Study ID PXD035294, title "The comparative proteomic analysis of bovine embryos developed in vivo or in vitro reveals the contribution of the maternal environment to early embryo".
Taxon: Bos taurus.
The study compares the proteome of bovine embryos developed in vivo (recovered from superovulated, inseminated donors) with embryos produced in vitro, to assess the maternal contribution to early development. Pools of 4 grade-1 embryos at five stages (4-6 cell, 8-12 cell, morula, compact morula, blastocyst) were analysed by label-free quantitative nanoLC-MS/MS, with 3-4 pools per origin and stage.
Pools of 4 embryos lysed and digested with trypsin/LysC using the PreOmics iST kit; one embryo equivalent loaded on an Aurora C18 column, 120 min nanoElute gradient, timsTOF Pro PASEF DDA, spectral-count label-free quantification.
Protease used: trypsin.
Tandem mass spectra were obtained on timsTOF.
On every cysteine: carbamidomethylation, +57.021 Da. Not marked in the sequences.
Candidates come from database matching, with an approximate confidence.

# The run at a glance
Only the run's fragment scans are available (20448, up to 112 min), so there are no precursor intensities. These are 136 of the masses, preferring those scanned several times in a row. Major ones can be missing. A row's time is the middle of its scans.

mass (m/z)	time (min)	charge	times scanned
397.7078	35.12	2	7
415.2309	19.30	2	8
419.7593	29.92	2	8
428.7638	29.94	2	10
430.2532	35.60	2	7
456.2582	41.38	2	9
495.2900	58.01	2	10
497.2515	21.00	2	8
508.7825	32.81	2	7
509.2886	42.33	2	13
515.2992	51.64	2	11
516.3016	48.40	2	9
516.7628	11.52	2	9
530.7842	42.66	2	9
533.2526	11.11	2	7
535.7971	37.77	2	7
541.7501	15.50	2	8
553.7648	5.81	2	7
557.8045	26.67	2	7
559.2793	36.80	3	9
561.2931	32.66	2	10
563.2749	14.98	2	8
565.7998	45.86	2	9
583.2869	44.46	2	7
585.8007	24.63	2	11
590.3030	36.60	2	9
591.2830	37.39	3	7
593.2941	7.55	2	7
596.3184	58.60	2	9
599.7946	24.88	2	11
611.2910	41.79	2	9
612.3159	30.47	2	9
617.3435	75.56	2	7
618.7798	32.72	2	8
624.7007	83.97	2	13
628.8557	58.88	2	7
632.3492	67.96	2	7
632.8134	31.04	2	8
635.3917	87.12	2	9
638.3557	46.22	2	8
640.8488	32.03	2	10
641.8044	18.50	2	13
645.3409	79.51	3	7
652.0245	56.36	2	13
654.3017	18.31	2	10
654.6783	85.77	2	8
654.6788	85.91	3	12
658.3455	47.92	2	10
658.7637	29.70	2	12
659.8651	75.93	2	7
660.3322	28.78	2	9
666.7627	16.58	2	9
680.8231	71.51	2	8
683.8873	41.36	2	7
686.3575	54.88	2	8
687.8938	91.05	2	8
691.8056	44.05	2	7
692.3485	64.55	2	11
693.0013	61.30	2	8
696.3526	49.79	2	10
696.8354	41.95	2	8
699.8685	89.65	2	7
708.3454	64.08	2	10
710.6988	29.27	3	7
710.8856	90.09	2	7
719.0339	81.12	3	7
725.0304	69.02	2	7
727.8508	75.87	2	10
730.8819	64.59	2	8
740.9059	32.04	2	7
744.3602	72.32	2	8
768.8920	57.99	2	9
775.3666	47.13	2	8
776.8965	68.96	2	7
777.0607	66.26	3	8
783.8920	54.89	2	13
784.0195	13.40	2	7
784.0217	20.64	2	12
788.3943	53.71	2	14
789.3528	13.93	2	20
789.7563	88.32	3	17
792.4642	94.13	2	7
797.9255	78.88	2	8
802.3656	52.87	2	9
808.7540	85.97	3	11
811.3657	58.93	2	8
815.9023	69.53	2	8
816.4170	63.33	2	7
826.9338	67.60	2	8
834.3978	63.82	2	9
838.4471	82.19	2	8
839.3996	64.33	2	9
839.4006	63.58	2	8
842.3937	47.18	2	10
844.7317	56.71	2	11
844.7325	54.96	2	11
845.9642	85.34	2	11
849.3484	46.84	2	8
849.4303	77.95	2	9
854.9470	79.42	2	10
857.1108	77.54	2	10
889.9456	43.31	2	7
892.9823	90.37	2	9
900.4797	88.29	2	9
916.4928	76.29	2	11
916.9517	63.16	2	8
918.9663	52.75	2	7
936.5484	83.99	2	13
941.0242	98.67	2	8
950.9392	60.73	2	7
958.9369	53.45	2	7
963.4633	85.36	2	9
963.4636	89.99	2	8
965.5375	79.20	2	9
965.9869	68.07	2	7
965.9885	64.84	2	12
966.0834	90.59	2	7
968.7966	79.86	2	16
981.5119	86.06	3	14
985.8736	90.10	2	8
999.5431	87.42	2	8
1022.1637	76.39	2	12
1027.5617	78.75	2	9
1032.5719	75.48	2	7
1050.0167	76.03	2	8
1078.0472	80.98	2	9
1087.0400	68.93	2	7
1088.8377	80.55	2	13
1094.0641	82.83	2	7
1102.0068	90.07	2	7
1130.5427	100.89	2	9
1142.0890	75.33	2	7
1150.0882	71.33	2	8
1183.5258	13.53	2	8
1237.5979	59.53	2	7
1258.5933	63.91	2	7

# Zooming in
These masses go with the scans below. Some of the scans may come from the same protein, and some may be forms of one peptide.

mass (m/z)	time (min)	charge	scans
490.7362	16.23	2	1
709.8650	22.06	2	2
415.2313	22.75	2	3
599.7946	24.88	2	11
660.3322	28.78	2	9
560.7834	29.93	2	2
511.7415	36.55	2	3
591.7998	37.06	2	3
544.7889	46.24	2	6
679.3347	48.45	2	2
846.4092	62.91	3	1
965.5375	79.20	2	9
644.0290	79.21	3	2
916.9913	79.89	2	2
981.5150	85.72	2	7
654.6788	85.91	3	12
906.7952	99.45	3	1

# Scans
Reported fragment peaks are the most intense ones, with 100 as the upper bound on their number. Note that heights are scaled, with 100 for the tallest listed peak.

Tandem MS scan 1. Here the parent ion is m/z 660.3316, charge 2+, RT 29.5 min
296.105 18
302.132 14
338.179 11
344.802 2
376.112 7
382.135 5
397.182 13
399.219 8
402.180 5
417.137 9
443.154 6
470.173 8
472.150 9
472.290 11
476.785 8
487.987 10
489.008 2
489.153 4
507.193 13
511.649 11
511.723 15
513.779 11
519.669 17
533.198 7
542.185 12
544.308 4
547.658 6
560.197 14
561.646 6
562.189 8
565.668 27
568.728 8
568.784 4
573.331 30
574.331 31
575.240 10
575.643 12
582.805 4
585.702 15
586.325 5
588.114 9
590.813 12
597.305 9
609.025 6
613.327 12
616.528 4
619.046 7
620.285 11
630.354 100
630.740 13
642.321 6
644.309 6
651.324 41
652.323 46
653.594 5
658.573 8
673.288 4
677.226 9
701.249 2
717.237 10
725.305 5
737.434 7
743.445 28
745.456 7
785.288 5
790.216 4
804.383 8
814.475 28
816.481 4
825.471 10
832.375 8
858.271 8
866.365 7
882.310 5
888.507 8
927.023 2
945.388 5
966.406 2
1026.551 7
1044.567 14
Leading candidate: QM(ox)TEALGPSTIR
Estimated confidence: highly likely
Fragment annotation: 630.35 = y6 | 651.32 = p-H2O 2+ | 573.33 = y5 | 743.45 = y7 | 814.48 = y8 | 302.13 = TEA internal | 560.20 = b5-NH3 | 1044.57 = y10 | 613.33 = y6-NH3 | 513.78 = y10-H2O 2+ | 1026.55 = y10-H2O | 673.29 = b6-NH3

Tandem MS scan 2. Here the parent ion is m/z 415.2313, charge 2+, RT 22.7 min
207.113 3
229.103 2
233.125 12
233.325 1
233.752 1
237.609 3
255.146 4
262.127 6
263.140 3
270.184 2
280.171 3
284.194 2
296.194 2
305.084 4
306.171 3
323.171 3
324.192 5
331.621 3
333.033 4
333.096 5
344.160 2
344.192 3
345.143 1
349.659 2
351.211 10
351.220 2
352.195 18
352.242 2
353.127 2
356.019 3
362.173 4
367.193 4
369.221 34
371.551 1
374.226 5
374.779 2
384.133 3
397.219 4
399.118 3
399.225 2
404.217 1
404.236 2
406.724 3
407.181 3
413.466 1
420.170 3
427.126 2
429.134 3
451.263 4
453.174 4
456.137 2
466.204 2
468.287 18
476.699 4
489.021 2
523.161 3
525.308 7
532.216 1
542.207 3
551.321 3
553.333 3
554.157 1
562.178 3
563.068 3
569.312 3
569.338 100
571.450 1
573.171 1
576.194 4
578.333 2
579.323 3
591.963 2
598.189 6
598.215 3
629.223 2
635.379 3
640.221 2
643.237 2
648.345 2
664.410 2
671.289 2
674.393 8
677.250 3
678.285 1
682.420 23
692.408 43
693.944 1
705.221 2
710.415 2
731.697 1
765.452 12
Leading candidate: M(ox)LTVPPR
Estimated confidence: almost certain
Fragment annotation: 569.34 = y5 | 369.22 = y3 | 682.42 = y6 | 352.20 = y3-NH3 | 468.29 = y4 | 351.21 = y3-H2O | 451.26 = y4-NH3 | 255.15 = y2-NH3 | 362.17 = b3 | 406.72 = p-NH3 2+ | 551.32 = y5-H2O | 344.16 = b3-H2O | 664.41 = y6-H2O

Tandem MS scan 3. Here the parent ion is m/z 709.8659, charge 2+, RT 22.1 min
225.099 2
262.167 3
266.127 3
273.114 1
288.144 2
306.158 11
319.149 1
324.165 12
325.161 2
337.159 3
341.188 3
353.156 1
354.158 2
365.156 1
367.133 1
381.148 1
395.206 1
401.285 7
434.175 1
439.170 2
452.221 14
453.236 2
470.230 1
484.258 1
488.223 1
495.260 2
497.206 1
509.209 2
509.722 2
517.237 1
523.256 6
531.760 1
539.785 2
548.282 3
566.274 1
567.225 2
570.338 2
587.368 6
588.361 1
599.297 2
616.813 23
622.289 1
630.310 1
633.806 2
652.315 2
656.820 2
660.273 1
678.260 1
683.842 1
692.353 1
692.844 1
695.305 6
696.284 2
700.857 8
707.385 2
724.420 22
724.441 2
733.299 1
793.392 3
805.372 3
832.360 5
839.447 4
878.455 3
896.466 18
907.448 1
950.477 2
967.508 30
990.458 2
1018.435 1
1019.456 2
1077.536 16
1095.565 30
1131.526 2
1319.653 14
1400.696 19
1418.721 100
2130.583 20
Leading candidate: VSHQAGDHWLIR
Estimated confidence: almost certain
Fragment annotation: 1418.72 = p | 1095.57 = y9 | 967.51 = y8 | 616.81 = y10 2+ | 724.42 = y5 | 896.47 = y7 | 1077.54 = y9-H2O | 1319.65 = y11 | 452.22 = b4 | 324.17 = b3 | 306.16 = b3-H2O | 700.86 = p-H2O 2+ | 401.29 = y3 | 523.26 = b5 | 695.31 = b7 | 587.37 = y4 | 832.36 = b8 | 839.45 = y6 | 548.28 = y9 2+ | 337.16 = HQA internal | 878.46 = y7-H2O | 707.39 = y5-NH3 | 1131.53 = b10 | 495.26 = a5 | 509.72 = b9 2+ | 439.17 = DHW internal | 570.34 = y4-NH3 | 950.48 = y8-NH3 | 1018.44 = b9 | 381.15 = AGDH internal | 484.26 = y8 2+ | 353.16 = SHQ internal | 566.27 = b10 2+

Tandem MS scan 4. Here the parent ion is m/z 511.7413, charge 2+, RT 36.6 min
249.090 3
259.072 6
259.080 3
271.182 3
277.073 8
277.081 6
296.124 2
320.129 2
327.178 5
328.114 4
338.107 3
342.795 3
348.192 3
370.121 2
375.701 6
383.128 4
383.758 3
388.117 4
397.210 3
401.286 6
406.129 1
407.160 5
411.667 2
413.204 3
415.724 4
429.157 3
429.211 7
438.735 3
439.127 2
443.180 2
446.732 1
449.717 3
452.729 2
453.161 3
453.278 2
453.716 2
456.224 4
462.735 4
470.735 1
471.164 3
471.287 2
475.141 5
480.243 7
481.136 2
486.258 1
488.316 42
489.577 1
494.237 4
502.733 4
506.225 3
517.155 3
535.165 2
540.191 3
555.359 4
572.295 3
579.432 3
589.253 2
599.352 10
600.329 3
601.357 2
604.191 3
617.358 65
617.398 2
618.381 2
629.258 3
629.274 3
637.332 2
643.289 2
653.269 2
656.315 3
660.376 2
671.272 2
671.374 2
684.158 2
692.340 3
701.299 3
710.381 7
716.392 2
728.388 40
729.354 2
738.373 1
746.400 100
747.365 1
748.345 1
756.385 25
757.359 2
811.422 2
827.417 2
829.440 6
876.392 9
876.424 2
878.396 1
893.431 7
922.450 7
Leading candidate: (ac)-SM(ox)EESIIR
Estimated confidence: almost certain
Fragment annotation: 746.40 = y6 | 617.36 = y5 | 488.32 = y4 | 728.39 = y6-H2O | 599.35 = y5-H2O | 893.43 = y7 | 829.44 = y7-CH4SO | 401.29 = y3 | 259.07 = b2-H2O | 277.08 = b2 | 502.73 = p-H2O 2+ | 388.12 = b3-H2O | 249.09 = a2 | 604.19 = b5-H2O | 517.16 = b4-H2O | 600.33 = y5-NH3 | 876.42 = y7-NH3 | 471.29 = y4-NH3 | 535.17 = b4 | 406.13 = b3

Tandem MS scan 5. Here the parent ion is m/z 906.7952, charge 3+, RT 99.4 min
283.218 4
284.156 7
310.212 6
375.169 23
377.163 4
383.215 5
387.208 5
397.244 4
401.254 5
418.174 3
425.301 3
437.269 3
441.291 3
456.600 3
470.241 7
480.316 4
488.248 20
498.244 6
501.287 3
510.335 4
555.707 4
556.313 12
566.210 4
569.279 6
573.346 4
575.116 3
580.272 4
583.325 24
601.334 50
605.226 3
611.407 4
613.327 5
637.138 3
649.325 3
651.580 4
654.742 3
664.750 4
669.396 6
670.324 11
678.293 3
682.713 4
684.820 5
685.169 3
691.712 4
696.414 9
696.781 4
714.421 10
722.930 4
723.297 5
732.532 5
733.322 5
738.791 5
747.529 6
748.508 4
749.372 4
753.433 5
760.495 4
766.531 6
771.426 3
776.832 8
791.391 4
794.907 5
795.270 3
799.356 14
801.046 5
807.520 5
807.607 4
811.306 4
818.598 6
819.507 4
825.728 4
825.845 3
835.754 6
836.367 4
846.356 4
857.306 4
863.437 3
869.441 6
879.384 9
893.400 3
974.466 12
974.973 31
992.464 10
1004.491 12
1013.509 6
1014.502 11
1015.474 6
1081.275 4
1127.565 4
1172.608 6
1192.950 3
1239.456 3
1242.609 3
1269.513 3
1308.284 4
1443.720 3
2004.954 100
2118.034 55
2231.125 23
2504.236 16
Leading candidate: TLCLLLGPDFFTDVITIETADHAR
Estimated confidence: almost certain
Fragment annotation: 2004.95 = y18 | 2118.03 = y19 | 601.33 = b5 | 583.33 = b5-H2O | 375.17 = b3 | 2231.13 = y20 | 488.25 = b4 | 2504.24 = y22 | 799.36 = y7 | 974.47 = y17 2+ | 670.32 = y6 | 714.42 = b6 | 696.41 = b6-H2O | 470.24 = b4-H2O | 569.28 = y5 | 1013.51 = y9 | 498.24 = y4 | 1172.61 = y21 2+ | 613.33 = y11 2+ | 723.30 = PDFFTD internal | 794.91 = y14 2+ | 383.22 = y3 | 753.43 = b7-H2O

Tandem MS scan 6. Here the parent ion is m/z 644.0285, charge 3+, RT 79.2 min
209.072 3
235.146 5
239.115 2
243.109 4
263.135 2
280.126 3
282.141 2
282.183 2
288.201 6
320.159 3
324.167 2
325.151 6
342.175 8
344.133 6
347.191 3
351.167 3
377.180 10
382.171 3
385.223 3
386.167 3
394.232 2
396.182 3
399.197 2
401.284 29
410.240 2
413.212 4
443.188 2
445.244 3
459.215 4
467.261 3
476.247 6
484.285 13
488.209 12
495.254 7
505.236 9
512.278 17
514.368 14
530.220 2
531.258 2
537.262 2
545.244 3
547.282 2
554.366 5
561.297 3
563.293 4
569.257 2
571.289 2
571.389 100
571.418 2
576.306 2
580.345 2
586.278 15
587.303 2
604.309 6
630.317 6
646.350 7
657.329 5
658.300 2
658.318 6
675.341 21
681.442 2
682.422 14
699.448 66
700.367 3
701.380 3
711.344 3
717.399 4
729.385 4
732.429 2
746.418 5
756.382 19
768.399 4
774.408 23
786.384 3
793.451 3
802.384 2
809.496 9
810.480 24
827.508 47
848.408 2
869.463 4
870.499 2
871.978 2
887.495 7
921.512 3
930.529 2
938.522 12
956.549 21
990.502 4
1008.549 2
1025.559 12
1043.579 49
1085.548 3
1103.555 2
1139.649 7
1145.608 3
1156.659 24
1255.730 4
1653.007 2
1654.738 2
Leading candidate: GIQNVYVLSEQQGLLLR
Estimated confidence: almost certain
Fragment annotation: 571.39 = y5 | 699.45 = y6 | 1043.58 = y9 | 827.51 = y7 | 401.28 = y3 | 810.48 = y7-NH3 | 1156.66 = y10 | 774.41 = b7 | 675.34 = b6 | 956.55 = y8 | 512.28 = b5 | 514.37 = y4 | 682.42 = y6-NH3 | 484.29 = a5 | 1025.56 = y9-H2O | 377.18 = NVY internal | 505.24 = QNVY internal | 342.18 = QNV internal | 887.50 = b8 | 495.25 = b5-NH3 | 658.32 = b6-NH3 | 288.20 = y2 | 476.25 = NVYV internal | 657.33 = b6-H2O | 554.37 = y5-NH3 | 746.42 = a7 | 243.11 = QN internal | 413.21 = b4 | 1255.73 = y11 | 396.18 = b4-NH3 | 1085.55 = b10-H2O | 386.17 = EQQ internal | 701.38 = y12-NH3 2+ | 443.19 = EQQG internal | 871.98 = y15-NH3 2+ | 282.14 = b3-NH3 | 263.14 = VY internal

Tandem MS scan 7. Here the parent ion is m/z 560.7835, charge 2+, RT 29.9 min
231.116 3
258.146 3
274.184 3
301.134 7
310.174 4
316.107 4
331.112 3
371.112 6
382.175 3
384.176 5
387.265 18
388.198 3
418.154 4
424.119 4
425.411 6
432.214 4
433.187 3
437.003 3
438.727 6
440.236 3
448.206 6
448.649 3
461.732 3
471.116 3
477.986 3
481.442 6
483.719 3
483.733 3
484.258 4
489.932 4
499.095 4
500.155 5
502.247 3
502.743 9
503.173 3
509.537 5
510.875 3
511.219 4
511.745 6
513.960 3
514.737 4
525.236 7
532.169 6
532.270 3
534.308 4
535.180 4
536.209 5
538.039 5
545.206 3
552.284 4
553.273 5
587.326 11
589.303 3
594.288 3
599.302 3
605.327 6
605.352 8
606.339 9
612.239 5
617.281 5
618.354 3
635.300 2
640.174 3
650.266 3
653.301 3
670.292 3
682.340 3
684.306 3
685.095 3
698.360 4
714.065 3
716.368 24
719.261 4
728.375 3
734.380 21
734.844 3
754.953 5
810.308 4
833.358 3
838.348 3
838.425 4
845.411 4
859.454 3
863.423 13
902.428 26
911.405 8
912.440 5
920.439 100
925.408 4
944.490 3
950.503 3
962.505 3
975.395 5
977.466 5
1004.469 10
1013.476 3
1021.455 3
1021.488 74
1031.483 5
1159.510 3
Leading candidate: VTGEEW(diox)LVR
Estimated confidence: highly likely
Fragment annotation: 920.44 = y7 | 1021.49 = y8 | 902.43 = y7-H2O | 716.37 = y5-H2O | 734.38 = y5 | 387.27 = y3 | 863.42 = y6 | 587.33 = y4-H2O | 1004.47 = y8-NH3 | 502.74 = y8-NH3 2+ | 605.33 = y4 | 845.41 = y6-H2O | 432.21 = y6 2+ | 274.18 = y2 | 502.25 = y8-H2O 2+ | 258.15 = b3

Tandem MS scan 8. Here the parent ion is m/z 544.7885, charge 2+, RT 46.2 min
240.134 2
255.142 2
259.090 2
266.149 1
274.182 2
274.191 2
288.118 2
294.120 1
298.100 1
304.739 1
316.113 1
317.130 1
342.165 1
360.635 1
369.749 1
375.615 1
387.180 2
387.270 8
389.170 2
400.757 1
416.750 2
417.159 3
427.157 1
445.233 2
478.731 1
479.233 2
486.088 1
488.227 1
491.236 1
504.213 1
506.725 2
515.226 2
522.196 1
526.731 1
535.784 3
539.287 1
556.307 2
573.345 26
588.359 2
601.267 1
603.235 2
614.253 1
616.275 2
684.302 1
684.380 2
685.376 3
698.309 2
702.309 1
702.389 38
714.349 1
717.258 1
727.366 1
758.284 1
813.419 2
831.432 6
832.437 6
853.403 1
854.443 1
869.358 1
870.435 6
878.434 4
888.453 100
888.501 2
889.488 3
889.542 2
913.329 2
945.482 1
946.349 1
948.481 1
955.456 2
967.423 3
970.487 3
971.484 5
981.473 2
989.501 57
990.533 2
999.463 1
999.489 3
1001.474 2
Relative to scan 7, the neutral mass is about 31.99 Da lighter. Recurring here: that scan's y2 and y3. Shifted by that mass: scan 7's y4 to 573.35, y5 to 702.39, y6 to 831.43, y7 to 888.45, y8 to 989.50.
Leading candidate: VTGEEWLVR
Estimated confidence: almost certain
Fragment annotation: 888.45 = y7 | 989.50 = y8 | 702.39 = y5 | 573.35 = y4 | 387.27 = y3 | 870.44 = y7-H2O | 832.44 = y6 isotope | 831.43 = y6 | 971.48 = y8-H2O | 417.16 = TGEE internal | 535.78 = p-H2O 2+ | 240.13 = b3-H2O | 684.38 = y5-H2O | 259.09 = EE internal | 288.12 = TGE internal | 274.19 = y2 | 387.18 = b4 | 813.42 = y6-H2O | 316.11 = GEE internal | 702.31 = b6 | 684.30 = b6-H2O | 298.10 = GEE-H2O internal

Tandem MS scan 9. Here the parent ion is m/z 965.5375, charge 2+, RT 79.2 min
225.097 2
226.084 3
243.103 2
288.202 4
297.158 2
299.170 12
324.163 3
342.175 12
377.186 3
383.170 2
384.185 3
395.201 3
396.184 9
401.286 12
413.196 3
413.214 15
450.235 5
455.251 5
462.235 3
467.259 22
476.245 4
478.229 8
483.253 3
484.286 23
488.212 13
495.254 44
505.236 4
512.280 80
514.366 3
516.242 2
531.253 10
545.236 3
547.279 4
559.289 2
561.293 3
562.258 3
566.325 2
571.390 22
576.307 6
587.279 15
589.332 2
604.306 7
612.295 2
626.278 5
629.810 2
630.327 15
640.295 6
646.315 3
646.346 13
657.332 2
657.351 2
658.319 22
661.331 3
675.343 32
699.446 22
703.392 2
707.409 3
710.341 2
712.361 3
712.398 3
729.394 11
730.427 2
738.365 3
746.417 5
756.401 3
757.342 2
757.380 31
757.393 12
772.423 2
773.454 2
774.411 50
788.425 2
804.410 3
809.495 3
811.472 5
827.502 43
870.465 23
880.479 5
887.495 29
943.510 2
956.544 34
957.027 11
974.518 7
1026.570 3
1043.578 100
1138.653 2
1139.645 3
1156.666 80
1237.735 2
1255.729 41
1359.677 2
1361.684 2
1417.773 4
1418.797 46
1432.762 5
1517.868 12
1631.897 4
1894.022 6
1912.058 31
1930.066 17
Same neutral mass as scan 6, at another charge and at about the same time. Shared peaks include that scan's y4, y5, y6, y7, y8, y9, y10 and y11.
Leading candidate: GIQNVYVLSEQQGLLLR
Estimated confidence: almost certain
Fragment annotation: 1043.58 = y9 | 512.28 = b5 | 1156.67 = y10 | 774.41 = b7 | 1418.80 = y12 | 495.25 = b5-NH3 | 827.50 = y7 | 1255.73 = y11 | 956.54 = y8 | 675.34 = b6 | 887.50 = b8 | 870.47 = b8-NH3 | 484.29 = a5 | 658.32 = b6-NH3 | 571.39 = y5 | 699.45 = y6 | 1930.07 = p | 413.21 = b4 | 1517.87 = y13 | 342.18 = QNV internal | 401.29 = y3 | 757.39 = b7-NH3 | 299.17 = b3 | 957.03 = p-NH3 2+ | 396.18 = b4-NH3 | 974.52 = b9 | 746.42 = a7 | 880.48 = y15 2+ | 505.24 = QNVY internal | 288.20 = y2 | 476.25 = NVYV internal | 1631.90 = y14 | 395.20 = b4-H2O | 756.40 = b7-H2O | 514.37 = y4 | 1139.65 = y10-NH3 | 1237.74 = y11-H2O | 657.33 = b6-H2O | 1138.65 = y10-H2O | 1359.68 = b12

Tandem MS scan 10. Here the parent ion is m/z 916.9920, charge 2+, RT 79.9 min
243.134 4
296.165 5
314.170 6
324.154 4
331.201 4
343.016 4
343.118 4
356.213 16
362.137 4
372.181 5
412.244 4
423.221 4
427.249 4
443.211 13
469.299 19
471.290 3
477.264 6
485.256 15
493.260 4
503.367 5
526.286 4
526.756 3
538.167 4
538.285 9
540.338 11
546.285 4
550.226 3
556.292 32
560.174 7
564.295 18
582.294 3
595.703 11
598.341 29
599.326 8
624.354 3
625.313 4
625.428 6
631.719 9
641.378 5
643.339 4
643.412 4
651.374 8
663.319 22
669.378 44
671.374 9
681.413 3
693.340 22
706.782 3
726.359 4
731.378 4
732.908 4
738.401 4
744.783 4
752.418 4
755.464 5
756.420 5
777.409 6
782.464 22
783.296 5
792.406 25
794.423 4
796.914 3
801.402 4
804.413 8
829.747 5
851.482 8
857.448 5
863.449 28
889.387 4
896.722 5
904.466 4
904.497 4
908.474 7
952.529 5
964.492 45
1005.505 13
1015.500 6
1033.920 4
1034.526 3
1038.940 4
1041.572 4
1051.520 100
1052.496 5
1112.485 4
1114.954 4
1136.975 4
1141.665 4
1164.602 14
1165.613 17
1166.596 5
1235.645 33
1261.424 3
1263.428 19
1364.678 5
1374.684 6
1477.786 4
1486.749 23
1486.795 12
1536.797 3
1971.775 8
Leading candidate: LLELEALSTAVESTGTAK
Estimated confidence: almost certain
Fragment annotation: 1051.52 = y11 | 964.49 = y10 | 669.38 = b6 | 1235.65 = y13 | 598.34 = b5 | 863.45 = y9 | 792.41 = y8 | 693.34 = y7 | 782.46 = b7 | 469.30 = b4 | 564.30 = y6 | 1165.61 = y12 isotope | 356.21 = b3 | 485.26 = LELE internal | 1164.60 = y12 | 443.21 = ELEA internal | 651.37 = b6-H2O | 851.48 = b8-H2O | 908.47 = p-NH3 2+ | 477.26 = y5 | 314.17 = LEA internal | 1364.68 = y14 | 641.38 = a6 | 952.53 = b9-H2O | 546.29 = y6-H2O | 427.25 = LEAL internal | 243.13 = LE internal | 423.22 = y9-H2O 2+ | 1477.79 = y15 | 1041.57 = b10

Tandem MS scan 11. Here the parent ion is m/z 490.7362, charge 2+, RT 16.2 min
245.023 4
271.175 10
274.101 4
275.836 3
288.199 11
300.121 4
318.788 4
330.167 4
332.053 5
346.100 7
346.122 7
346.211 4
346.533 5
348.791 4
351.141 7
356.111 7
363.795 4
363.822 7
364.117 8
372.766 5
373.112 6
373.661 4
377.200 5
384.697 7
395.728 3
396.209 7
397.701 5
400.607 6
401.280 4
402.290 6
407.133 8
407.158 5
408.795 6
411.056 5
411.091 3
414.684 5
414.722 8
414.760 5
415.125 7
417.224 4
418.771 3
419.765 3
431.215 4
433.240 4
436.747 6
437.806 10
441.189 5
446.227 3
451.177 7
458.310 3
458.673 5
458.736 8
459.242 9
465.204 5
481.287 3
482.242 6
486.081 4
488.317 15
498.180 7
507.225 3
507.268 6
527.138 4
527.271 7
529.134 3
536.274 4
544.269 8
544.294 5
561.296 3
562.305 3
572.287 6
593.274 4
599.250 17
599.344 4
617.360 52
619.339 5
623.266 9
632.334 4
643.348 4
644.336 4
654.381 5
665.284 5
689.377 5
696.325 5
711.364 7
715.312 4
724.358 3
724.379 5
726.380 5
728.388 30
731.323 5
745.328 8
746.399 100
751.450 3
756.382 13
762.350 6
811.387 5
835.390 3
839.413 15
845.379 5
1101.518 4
Relative to scan 4, this peptide measures about 42.01 Da lighter. The peaks in common include scan 4's y3, y4, y5 and y6. Moved by the same mass: that scan's b3 to 364.12.
Leading candidate: SM(ox)EESIIR
Estimated confidence: almost certain
Fragment annotation: 746.40 = y6 | 617.36 = y5 | 728.39 = y6-H2O | 488.32 = y4 | 288.20 = y2 | 271.18 = y2-NH3 | 364.12 = b3 | 458.74 = p-CH4SO 2+ | 346.12 = EES internal | 346.10 = b3-H2O | 401.28 = y3 | 599.34 = y5-H2O

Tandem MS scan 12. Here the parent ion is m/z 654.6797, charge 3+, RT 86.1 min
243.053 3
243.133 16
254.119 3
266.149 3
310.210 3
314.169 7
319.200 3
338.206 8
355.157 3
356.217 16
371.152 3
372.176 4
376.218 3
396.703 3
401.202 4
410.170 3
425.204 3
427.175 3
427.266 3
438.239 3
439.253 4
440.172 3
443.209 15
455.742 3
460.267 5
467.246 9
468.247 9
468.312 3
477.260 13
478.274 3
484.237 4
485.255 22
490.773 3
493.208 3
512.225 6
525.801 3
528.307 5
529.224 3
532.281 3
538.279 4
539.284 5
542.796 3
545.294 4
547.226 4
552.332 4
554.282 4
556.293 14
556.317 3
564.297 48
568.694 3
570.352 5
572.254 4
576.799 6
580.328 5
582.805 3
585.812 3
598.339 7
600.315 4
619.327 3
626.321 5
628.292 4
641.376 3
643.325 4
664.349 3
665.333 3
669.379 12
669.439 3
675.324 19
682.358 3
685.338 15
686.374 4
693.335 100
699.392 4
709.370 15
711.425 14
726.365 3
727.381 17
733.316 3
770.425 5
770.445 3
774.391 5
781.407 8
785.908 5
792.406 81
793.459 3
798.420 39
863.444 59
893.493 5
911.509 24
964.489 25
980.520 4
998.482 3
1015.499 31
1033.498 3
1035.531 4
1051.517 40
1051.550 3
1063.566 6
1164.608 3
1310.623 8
Relative to scan 10, the neutral mass is about 129.05 Da heavier. Shared peaks include that scan's y5, y6, y7, y8, y9, y10, y11 and y12. Shifted by that mass: that scan's b3 to 485.26 (b4 here), b4 to 598.34 (b5 here), b5 to 727.38 (b6 here), b6 to 798.42 (b7 here), b7 to 911.51 (b8 here).
Leading candidate: ELLELEALSTAVESTGTAK
Estimated confidence: almost certain
Fragment annotation: 693.34 = y7 | 792.41 = y8 | 863.44 = y9 | 564.30 = y6 | 1051.52 = y11 | 798.42 = b7 | 964.49 = y10 | 911.51 = b8 | 485.26 = b4 | 675.32 = y7-H2O | 727.38 = b6 | 356.22 = b3 | 243.13 = b2 | 709.37 = b6-H2O | 443.21 = ELEA internal | 477.26 = y5 | 467.25 = b4-H2O | 338.21 = b3-H2O | 598.34 = b5 | 314.17 = LEA internal | 770.43 = a7 | 893.49 = b8-H2O | 580.33 = b5-H2O | 774.39 = y8-H2O | 372.18 = ELE internal | 401.20 = EALS internal | 980.52 = b9-H2O | 699.39 = a6 | 1033.50 = y11-H2O | 582.81 = y12 2+ | 396.70 = y8 2+ | 319.20 = y3 | 376.22 = y4 | 1164.61 = y12

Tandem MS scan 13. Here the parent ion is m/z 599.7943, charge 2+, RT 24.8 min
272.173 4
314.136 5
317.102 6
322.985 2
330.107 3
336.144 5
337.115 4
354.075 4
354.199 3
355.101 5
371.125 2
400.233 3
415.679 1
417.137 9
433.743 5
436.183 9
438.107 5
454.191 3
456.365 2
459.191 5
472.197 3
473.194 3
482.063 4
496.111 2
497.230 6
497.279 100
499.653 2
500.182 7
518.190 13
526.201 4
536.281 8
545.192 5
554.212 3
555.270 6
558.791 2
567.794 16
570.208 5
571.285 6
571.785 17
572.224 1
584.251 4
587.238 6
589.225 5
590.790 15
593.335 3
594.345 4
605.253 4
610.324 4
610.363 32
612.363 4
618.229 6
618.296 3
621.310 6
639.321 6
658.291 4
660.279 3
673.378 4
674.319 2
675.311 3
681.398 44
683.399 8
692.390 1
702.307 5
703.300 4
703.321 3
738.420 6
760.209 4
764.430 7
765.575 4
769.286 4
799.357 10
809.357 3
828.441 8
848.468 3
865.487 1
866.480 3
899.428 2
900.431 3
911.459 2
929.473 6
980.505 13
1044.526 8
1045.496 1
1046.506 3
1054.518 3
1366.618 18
Leading candidate: GPDTM(ox)ALPQPR
Estimated confidence: almost certain
Fragment annotation: 497.28 = y4 | 681.40 = y6 | 610.36 = y5 | 567.79 = p-CH4SO 2+ | 590.79 = p-H2O 2+ | 518.19 = b5 | 980.51 = y9-CH4SO | 799.36 = b8 | 828.44 = y7 | 1044.53 = y9 | 500.18 = b5-H2O | 929.47 = y8 | 571.29 = y10 2+ | 702.31 = b7 | 589.23 = b6 | 272.17 = y2 | 593.34 = y5-NH3 | 454.19 = b5-CH4SO | 400.23 = y3 | 911.46 = y8-H2O | 865.49 = y8-CH4SO

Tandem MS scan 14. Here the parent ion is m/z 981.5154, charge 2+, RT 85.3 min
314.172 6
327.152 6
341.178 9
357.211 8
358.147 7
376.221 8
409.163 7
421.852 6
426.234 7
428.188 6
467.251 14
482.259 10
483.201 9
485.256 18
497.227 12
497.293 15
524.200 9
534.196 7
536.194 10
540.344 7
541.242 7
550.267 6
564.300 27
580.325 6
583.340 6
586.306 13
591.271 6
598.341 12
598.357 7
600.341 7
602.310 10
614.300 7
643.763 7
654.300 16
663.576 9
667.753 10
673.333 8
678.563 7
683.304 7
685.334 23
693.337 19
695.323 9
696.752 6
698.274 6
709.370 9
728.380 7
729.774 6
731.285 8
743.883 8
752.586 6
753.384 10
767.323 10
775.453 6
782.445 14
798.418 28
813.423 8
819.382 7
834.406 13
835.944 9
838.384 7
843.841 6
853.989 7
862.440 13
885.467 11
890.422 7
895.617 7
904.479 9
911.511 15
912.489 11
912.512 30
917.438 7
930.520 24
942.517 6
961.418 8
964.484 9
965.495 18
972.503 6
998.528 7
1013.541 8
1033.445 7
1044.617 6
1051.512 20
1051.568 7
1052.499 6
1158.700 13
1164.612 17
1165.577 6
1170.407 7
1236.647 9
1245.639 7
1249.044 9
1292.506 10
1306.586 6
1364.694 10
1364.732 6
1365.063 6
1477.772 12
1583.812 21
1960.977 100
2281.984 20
Same neutral mass as scan 12, at another charge. The peaks in common include scan 12's b7, b8, y4, y6, y7, y10, y11 and y12.
Leading candidate: ELLELEALSTAVESTGTAK
Estimated confidence: highly likely
Fragment annotation: 798.42 = b7 | 564.30 = y6 | 1051.51 = y11 | 693.34 = y7 | 485.26 = b4 | 1164.61 = y12 | 911.51 = b8 | 467.25 = b4-H2O | 1477.77 = y15 | 598.34 = b5 | 1364.69 = y14 | 709.37 = b6-H2O | 964.48 = y10 | 376.22 = y4 | 998.53 = b9 | 972.50 = p-H2O 2+ | 580.33 = b5-H2O

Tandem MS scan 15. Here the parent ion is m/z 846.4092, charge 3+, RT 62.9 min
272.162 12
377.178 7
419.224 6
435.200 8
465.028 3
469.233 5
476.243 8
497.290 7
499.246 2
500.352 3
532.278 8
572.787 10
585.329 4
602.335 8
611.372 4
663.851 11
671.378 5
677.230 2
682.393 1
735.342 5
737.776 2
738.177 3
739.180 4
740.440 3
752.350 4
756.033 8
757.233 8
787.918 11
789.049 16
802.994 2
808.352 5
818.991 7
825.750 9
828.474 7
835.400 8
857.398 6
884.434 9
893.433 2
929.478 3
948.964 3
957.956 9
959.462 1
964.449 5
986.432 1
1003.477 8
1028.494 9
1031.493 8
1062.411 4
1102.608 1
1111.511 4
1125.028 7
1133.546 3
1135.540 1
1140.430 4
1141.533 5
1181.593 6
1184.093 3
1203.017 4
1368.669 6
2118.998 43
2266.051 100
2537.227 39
Leading candidate: TAVFGFETQETKGPDTM(ox)ALPQPR
Estimated confidence: highly likely
Fragment annotation: 2266.05 = b21 | 2119.00 = y19 | 2537.23 = p | 789.05 = y21 3+ | 272.16 = b3 | 663.85 = y12 2+ | 957.96 = y17 2+ | 884.43 = y16-H2O 2+ | 835.40 = b8-H2O | 1031.49 = y18 2+ | 476.24 = b5 | 1125.03 = b21-NH3 2+ | 497.29 = y4 | 419.22 = b4 | 964.45 = b18 2+ | 752.35 = b7 | 929.48 = y8 | 948.96 = y17-H2O 2+ | 1133.55 = b21 2+ | 893.43 = y16 2+

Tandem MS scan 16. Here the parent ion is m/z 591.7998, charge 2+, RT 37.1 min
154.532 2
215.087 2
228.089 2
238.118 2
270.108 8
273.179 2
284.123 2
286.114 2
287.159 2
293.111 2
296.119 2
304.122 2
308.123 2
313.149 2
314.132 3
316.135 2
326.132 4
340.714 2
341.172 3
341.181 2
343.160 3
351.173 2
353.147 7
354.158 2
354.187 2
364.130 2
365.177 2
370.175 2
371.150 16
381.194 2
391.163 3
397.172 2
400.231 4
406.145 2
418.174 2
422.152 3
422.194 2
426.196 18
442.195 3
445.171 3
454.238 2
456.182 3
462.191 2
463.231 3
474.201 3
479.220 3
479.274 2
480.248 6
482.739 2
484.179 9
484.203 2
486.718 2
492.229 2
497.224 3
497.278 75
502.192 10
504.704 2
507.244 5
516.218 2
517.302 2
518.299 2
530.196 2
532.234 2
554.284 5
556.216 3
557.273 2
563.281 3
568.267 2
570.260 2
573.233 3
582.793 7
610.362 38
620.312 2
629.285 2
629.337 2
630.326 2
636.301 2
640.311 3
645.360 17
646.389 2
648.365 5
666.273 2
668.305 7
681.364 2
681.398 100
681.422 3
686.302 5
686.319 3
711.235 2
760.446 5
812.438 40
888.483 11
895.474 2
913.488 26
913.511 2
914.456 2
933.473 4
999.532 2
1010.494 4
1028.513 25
Against scan 13, the neutral mass is about 15.99 Da lighter. Shared peaks include scan 13's y3, y4, y5 and y6. Shifted by that mass: scan 13's b5 to 502.19, b6 to 573.23, b7 to 686.32, y7 to 812.44, y8 to 913.49.
Leading candidate: GPDTMALPQPR
Estimated confidence: almost certain
Fragment annotation: 681.40 = y6 | 497.28 = y4 | 812.44 = y7 | 610.36 = y5 | 913.49 = y8 | 1028.51 = y9 | 371.15 = b4 | 502.19 = b5 | 484.18 = b5-H2O | 270.11 = b3 | 353.15 = b4-H2O | 582.79 = p-H2O 2+ | 668.31 = b7-H2O | 480.25 = y4-NH3 | 554.28 = y10-H2O 2+ | 400.23 = y3 | 1010.49 = y9-H2O | 445.17 = PDTM internal | 314.13 = PDT internal | 474.20 = a5 | 563.28 = y10 2+ | 573.23 = b6 | 343.16 = a4 | 686.32 = b7 | 895.47 = y8-H2O

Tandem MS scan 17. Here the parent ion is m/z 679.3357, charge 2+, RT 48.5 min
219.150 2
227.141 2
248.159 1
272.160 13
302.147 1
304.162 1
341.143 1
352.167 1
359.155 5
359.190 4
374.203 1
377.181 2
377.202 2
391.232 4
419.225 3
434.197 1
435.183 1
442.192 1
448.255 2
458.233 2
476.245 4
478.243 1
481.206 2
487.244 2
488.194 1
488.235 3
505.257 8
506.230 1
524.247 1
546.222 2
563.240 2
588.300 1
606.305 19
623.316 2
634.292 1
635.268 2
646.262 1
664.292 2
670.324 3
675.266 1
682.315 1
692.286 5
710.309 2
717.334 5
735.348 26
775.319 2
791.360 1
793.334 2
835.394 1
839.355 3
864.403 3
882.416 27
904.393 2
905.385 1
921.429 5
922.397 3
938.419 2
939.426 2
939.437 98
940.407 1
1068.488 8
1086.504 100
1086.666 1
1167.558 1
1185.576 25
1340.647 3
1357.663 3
Compared with scan 15, the neutral mass is about 1179.55 Da lighter. The peaks in common include that scan's b3, b4 and b5. Shifted by that mass: that scan's y19 to 939.44 (y8 here).
Leading candidate: TAVFGFETQETK
Estimated confidence: almost certain
Fragment annotation: 1086.50 = y9 | 939.44 = y8 | 882.42 = y7 | 735.35 = y6 | 1185.58 = y10 | 606.31 = y5 | 272.16 = b3 | 505.26 = y4 | 1068.49 = y9-H2O | 717.33 = y6-H2O | 921.43 = y8-H2O | 359.16 = ETQ internal | 359.19 = y3-H2O | 476.25 = b5 | 391.23 = a4 | 419.23 = b4 | 670.32 = p-H2O 2+ | 488.24 = y4-NH3 | 1357.66 = p | 864.40 = y7-H2O | 623.32 = b6 | 487.24 = y4-H2O | 481.21 = FGFE internal | 377.20 = y3 | 448.26 = a5 | 458.23 = b5-H2O | 248.16 = y2 | 588.30 = y5-H2O | 488.19 = ETQE internal | 341.14 = ETQ-H2O internal | 304.16 = VFG internal | 352.17 = FGF internal | 1167.56 = y10-H2O | 435.18 = GFET internal | 835.39 = b8-H2O

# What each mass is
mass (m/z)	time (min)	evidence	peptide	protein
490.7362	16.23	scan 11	SM(ox)EESIIR	MVP
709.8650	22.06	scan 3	VSHQAGDHWLIR	MVP
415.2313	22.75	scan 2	M(ox)LTVPPR	MVP
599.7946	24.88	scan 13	GPDTM(ox)ALPQPR	MVP
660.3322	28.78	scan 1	QM(ox)TEALGPSTIR	MVP
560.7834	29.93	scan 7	VTGEEW(diox)LVR	MVP
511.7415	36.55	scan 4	(ac)-SM(ox)EESIIR	MVP
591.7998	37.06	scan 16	GPDTMALPQPR	MVP
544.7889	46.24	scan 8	VTGEEWLVR	MVP
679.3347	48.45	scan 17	TAVFGFETQETK	MVP
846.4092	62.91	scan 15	TAVFGFETQETKGPDTM(ox)ALPQPR	MVP
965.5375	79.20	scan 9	GIQNVYVLSEQQGLLLR	MVP
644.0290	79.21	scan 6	GIQNVYVLSEQQGLLLR	MVP
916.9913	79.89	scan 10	LLELEALSTAVESTGTAK	MVP
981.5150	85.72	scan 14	ELLELEALSTAVESTGTAK	MVP
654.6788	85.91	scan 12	ELLELEALSTAVESTGTAK	MVP
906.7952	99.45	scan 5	TLCLLLGPDFFTDVITIETADHAR	MVP

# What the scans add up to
- Scans 1, 2, 3, 4, 5, 6, 7, 8, 9, 10, 11, 12, 13, 14, 15, 16 and 17: 12 peptides of Major vault protein (MVP, Q3SYU9). These scans cover residues 2-9, 50-56, 191-199, 319-335, 349-360, 513-536, 601-623, 705-723 and 797-808 of its 890 residues.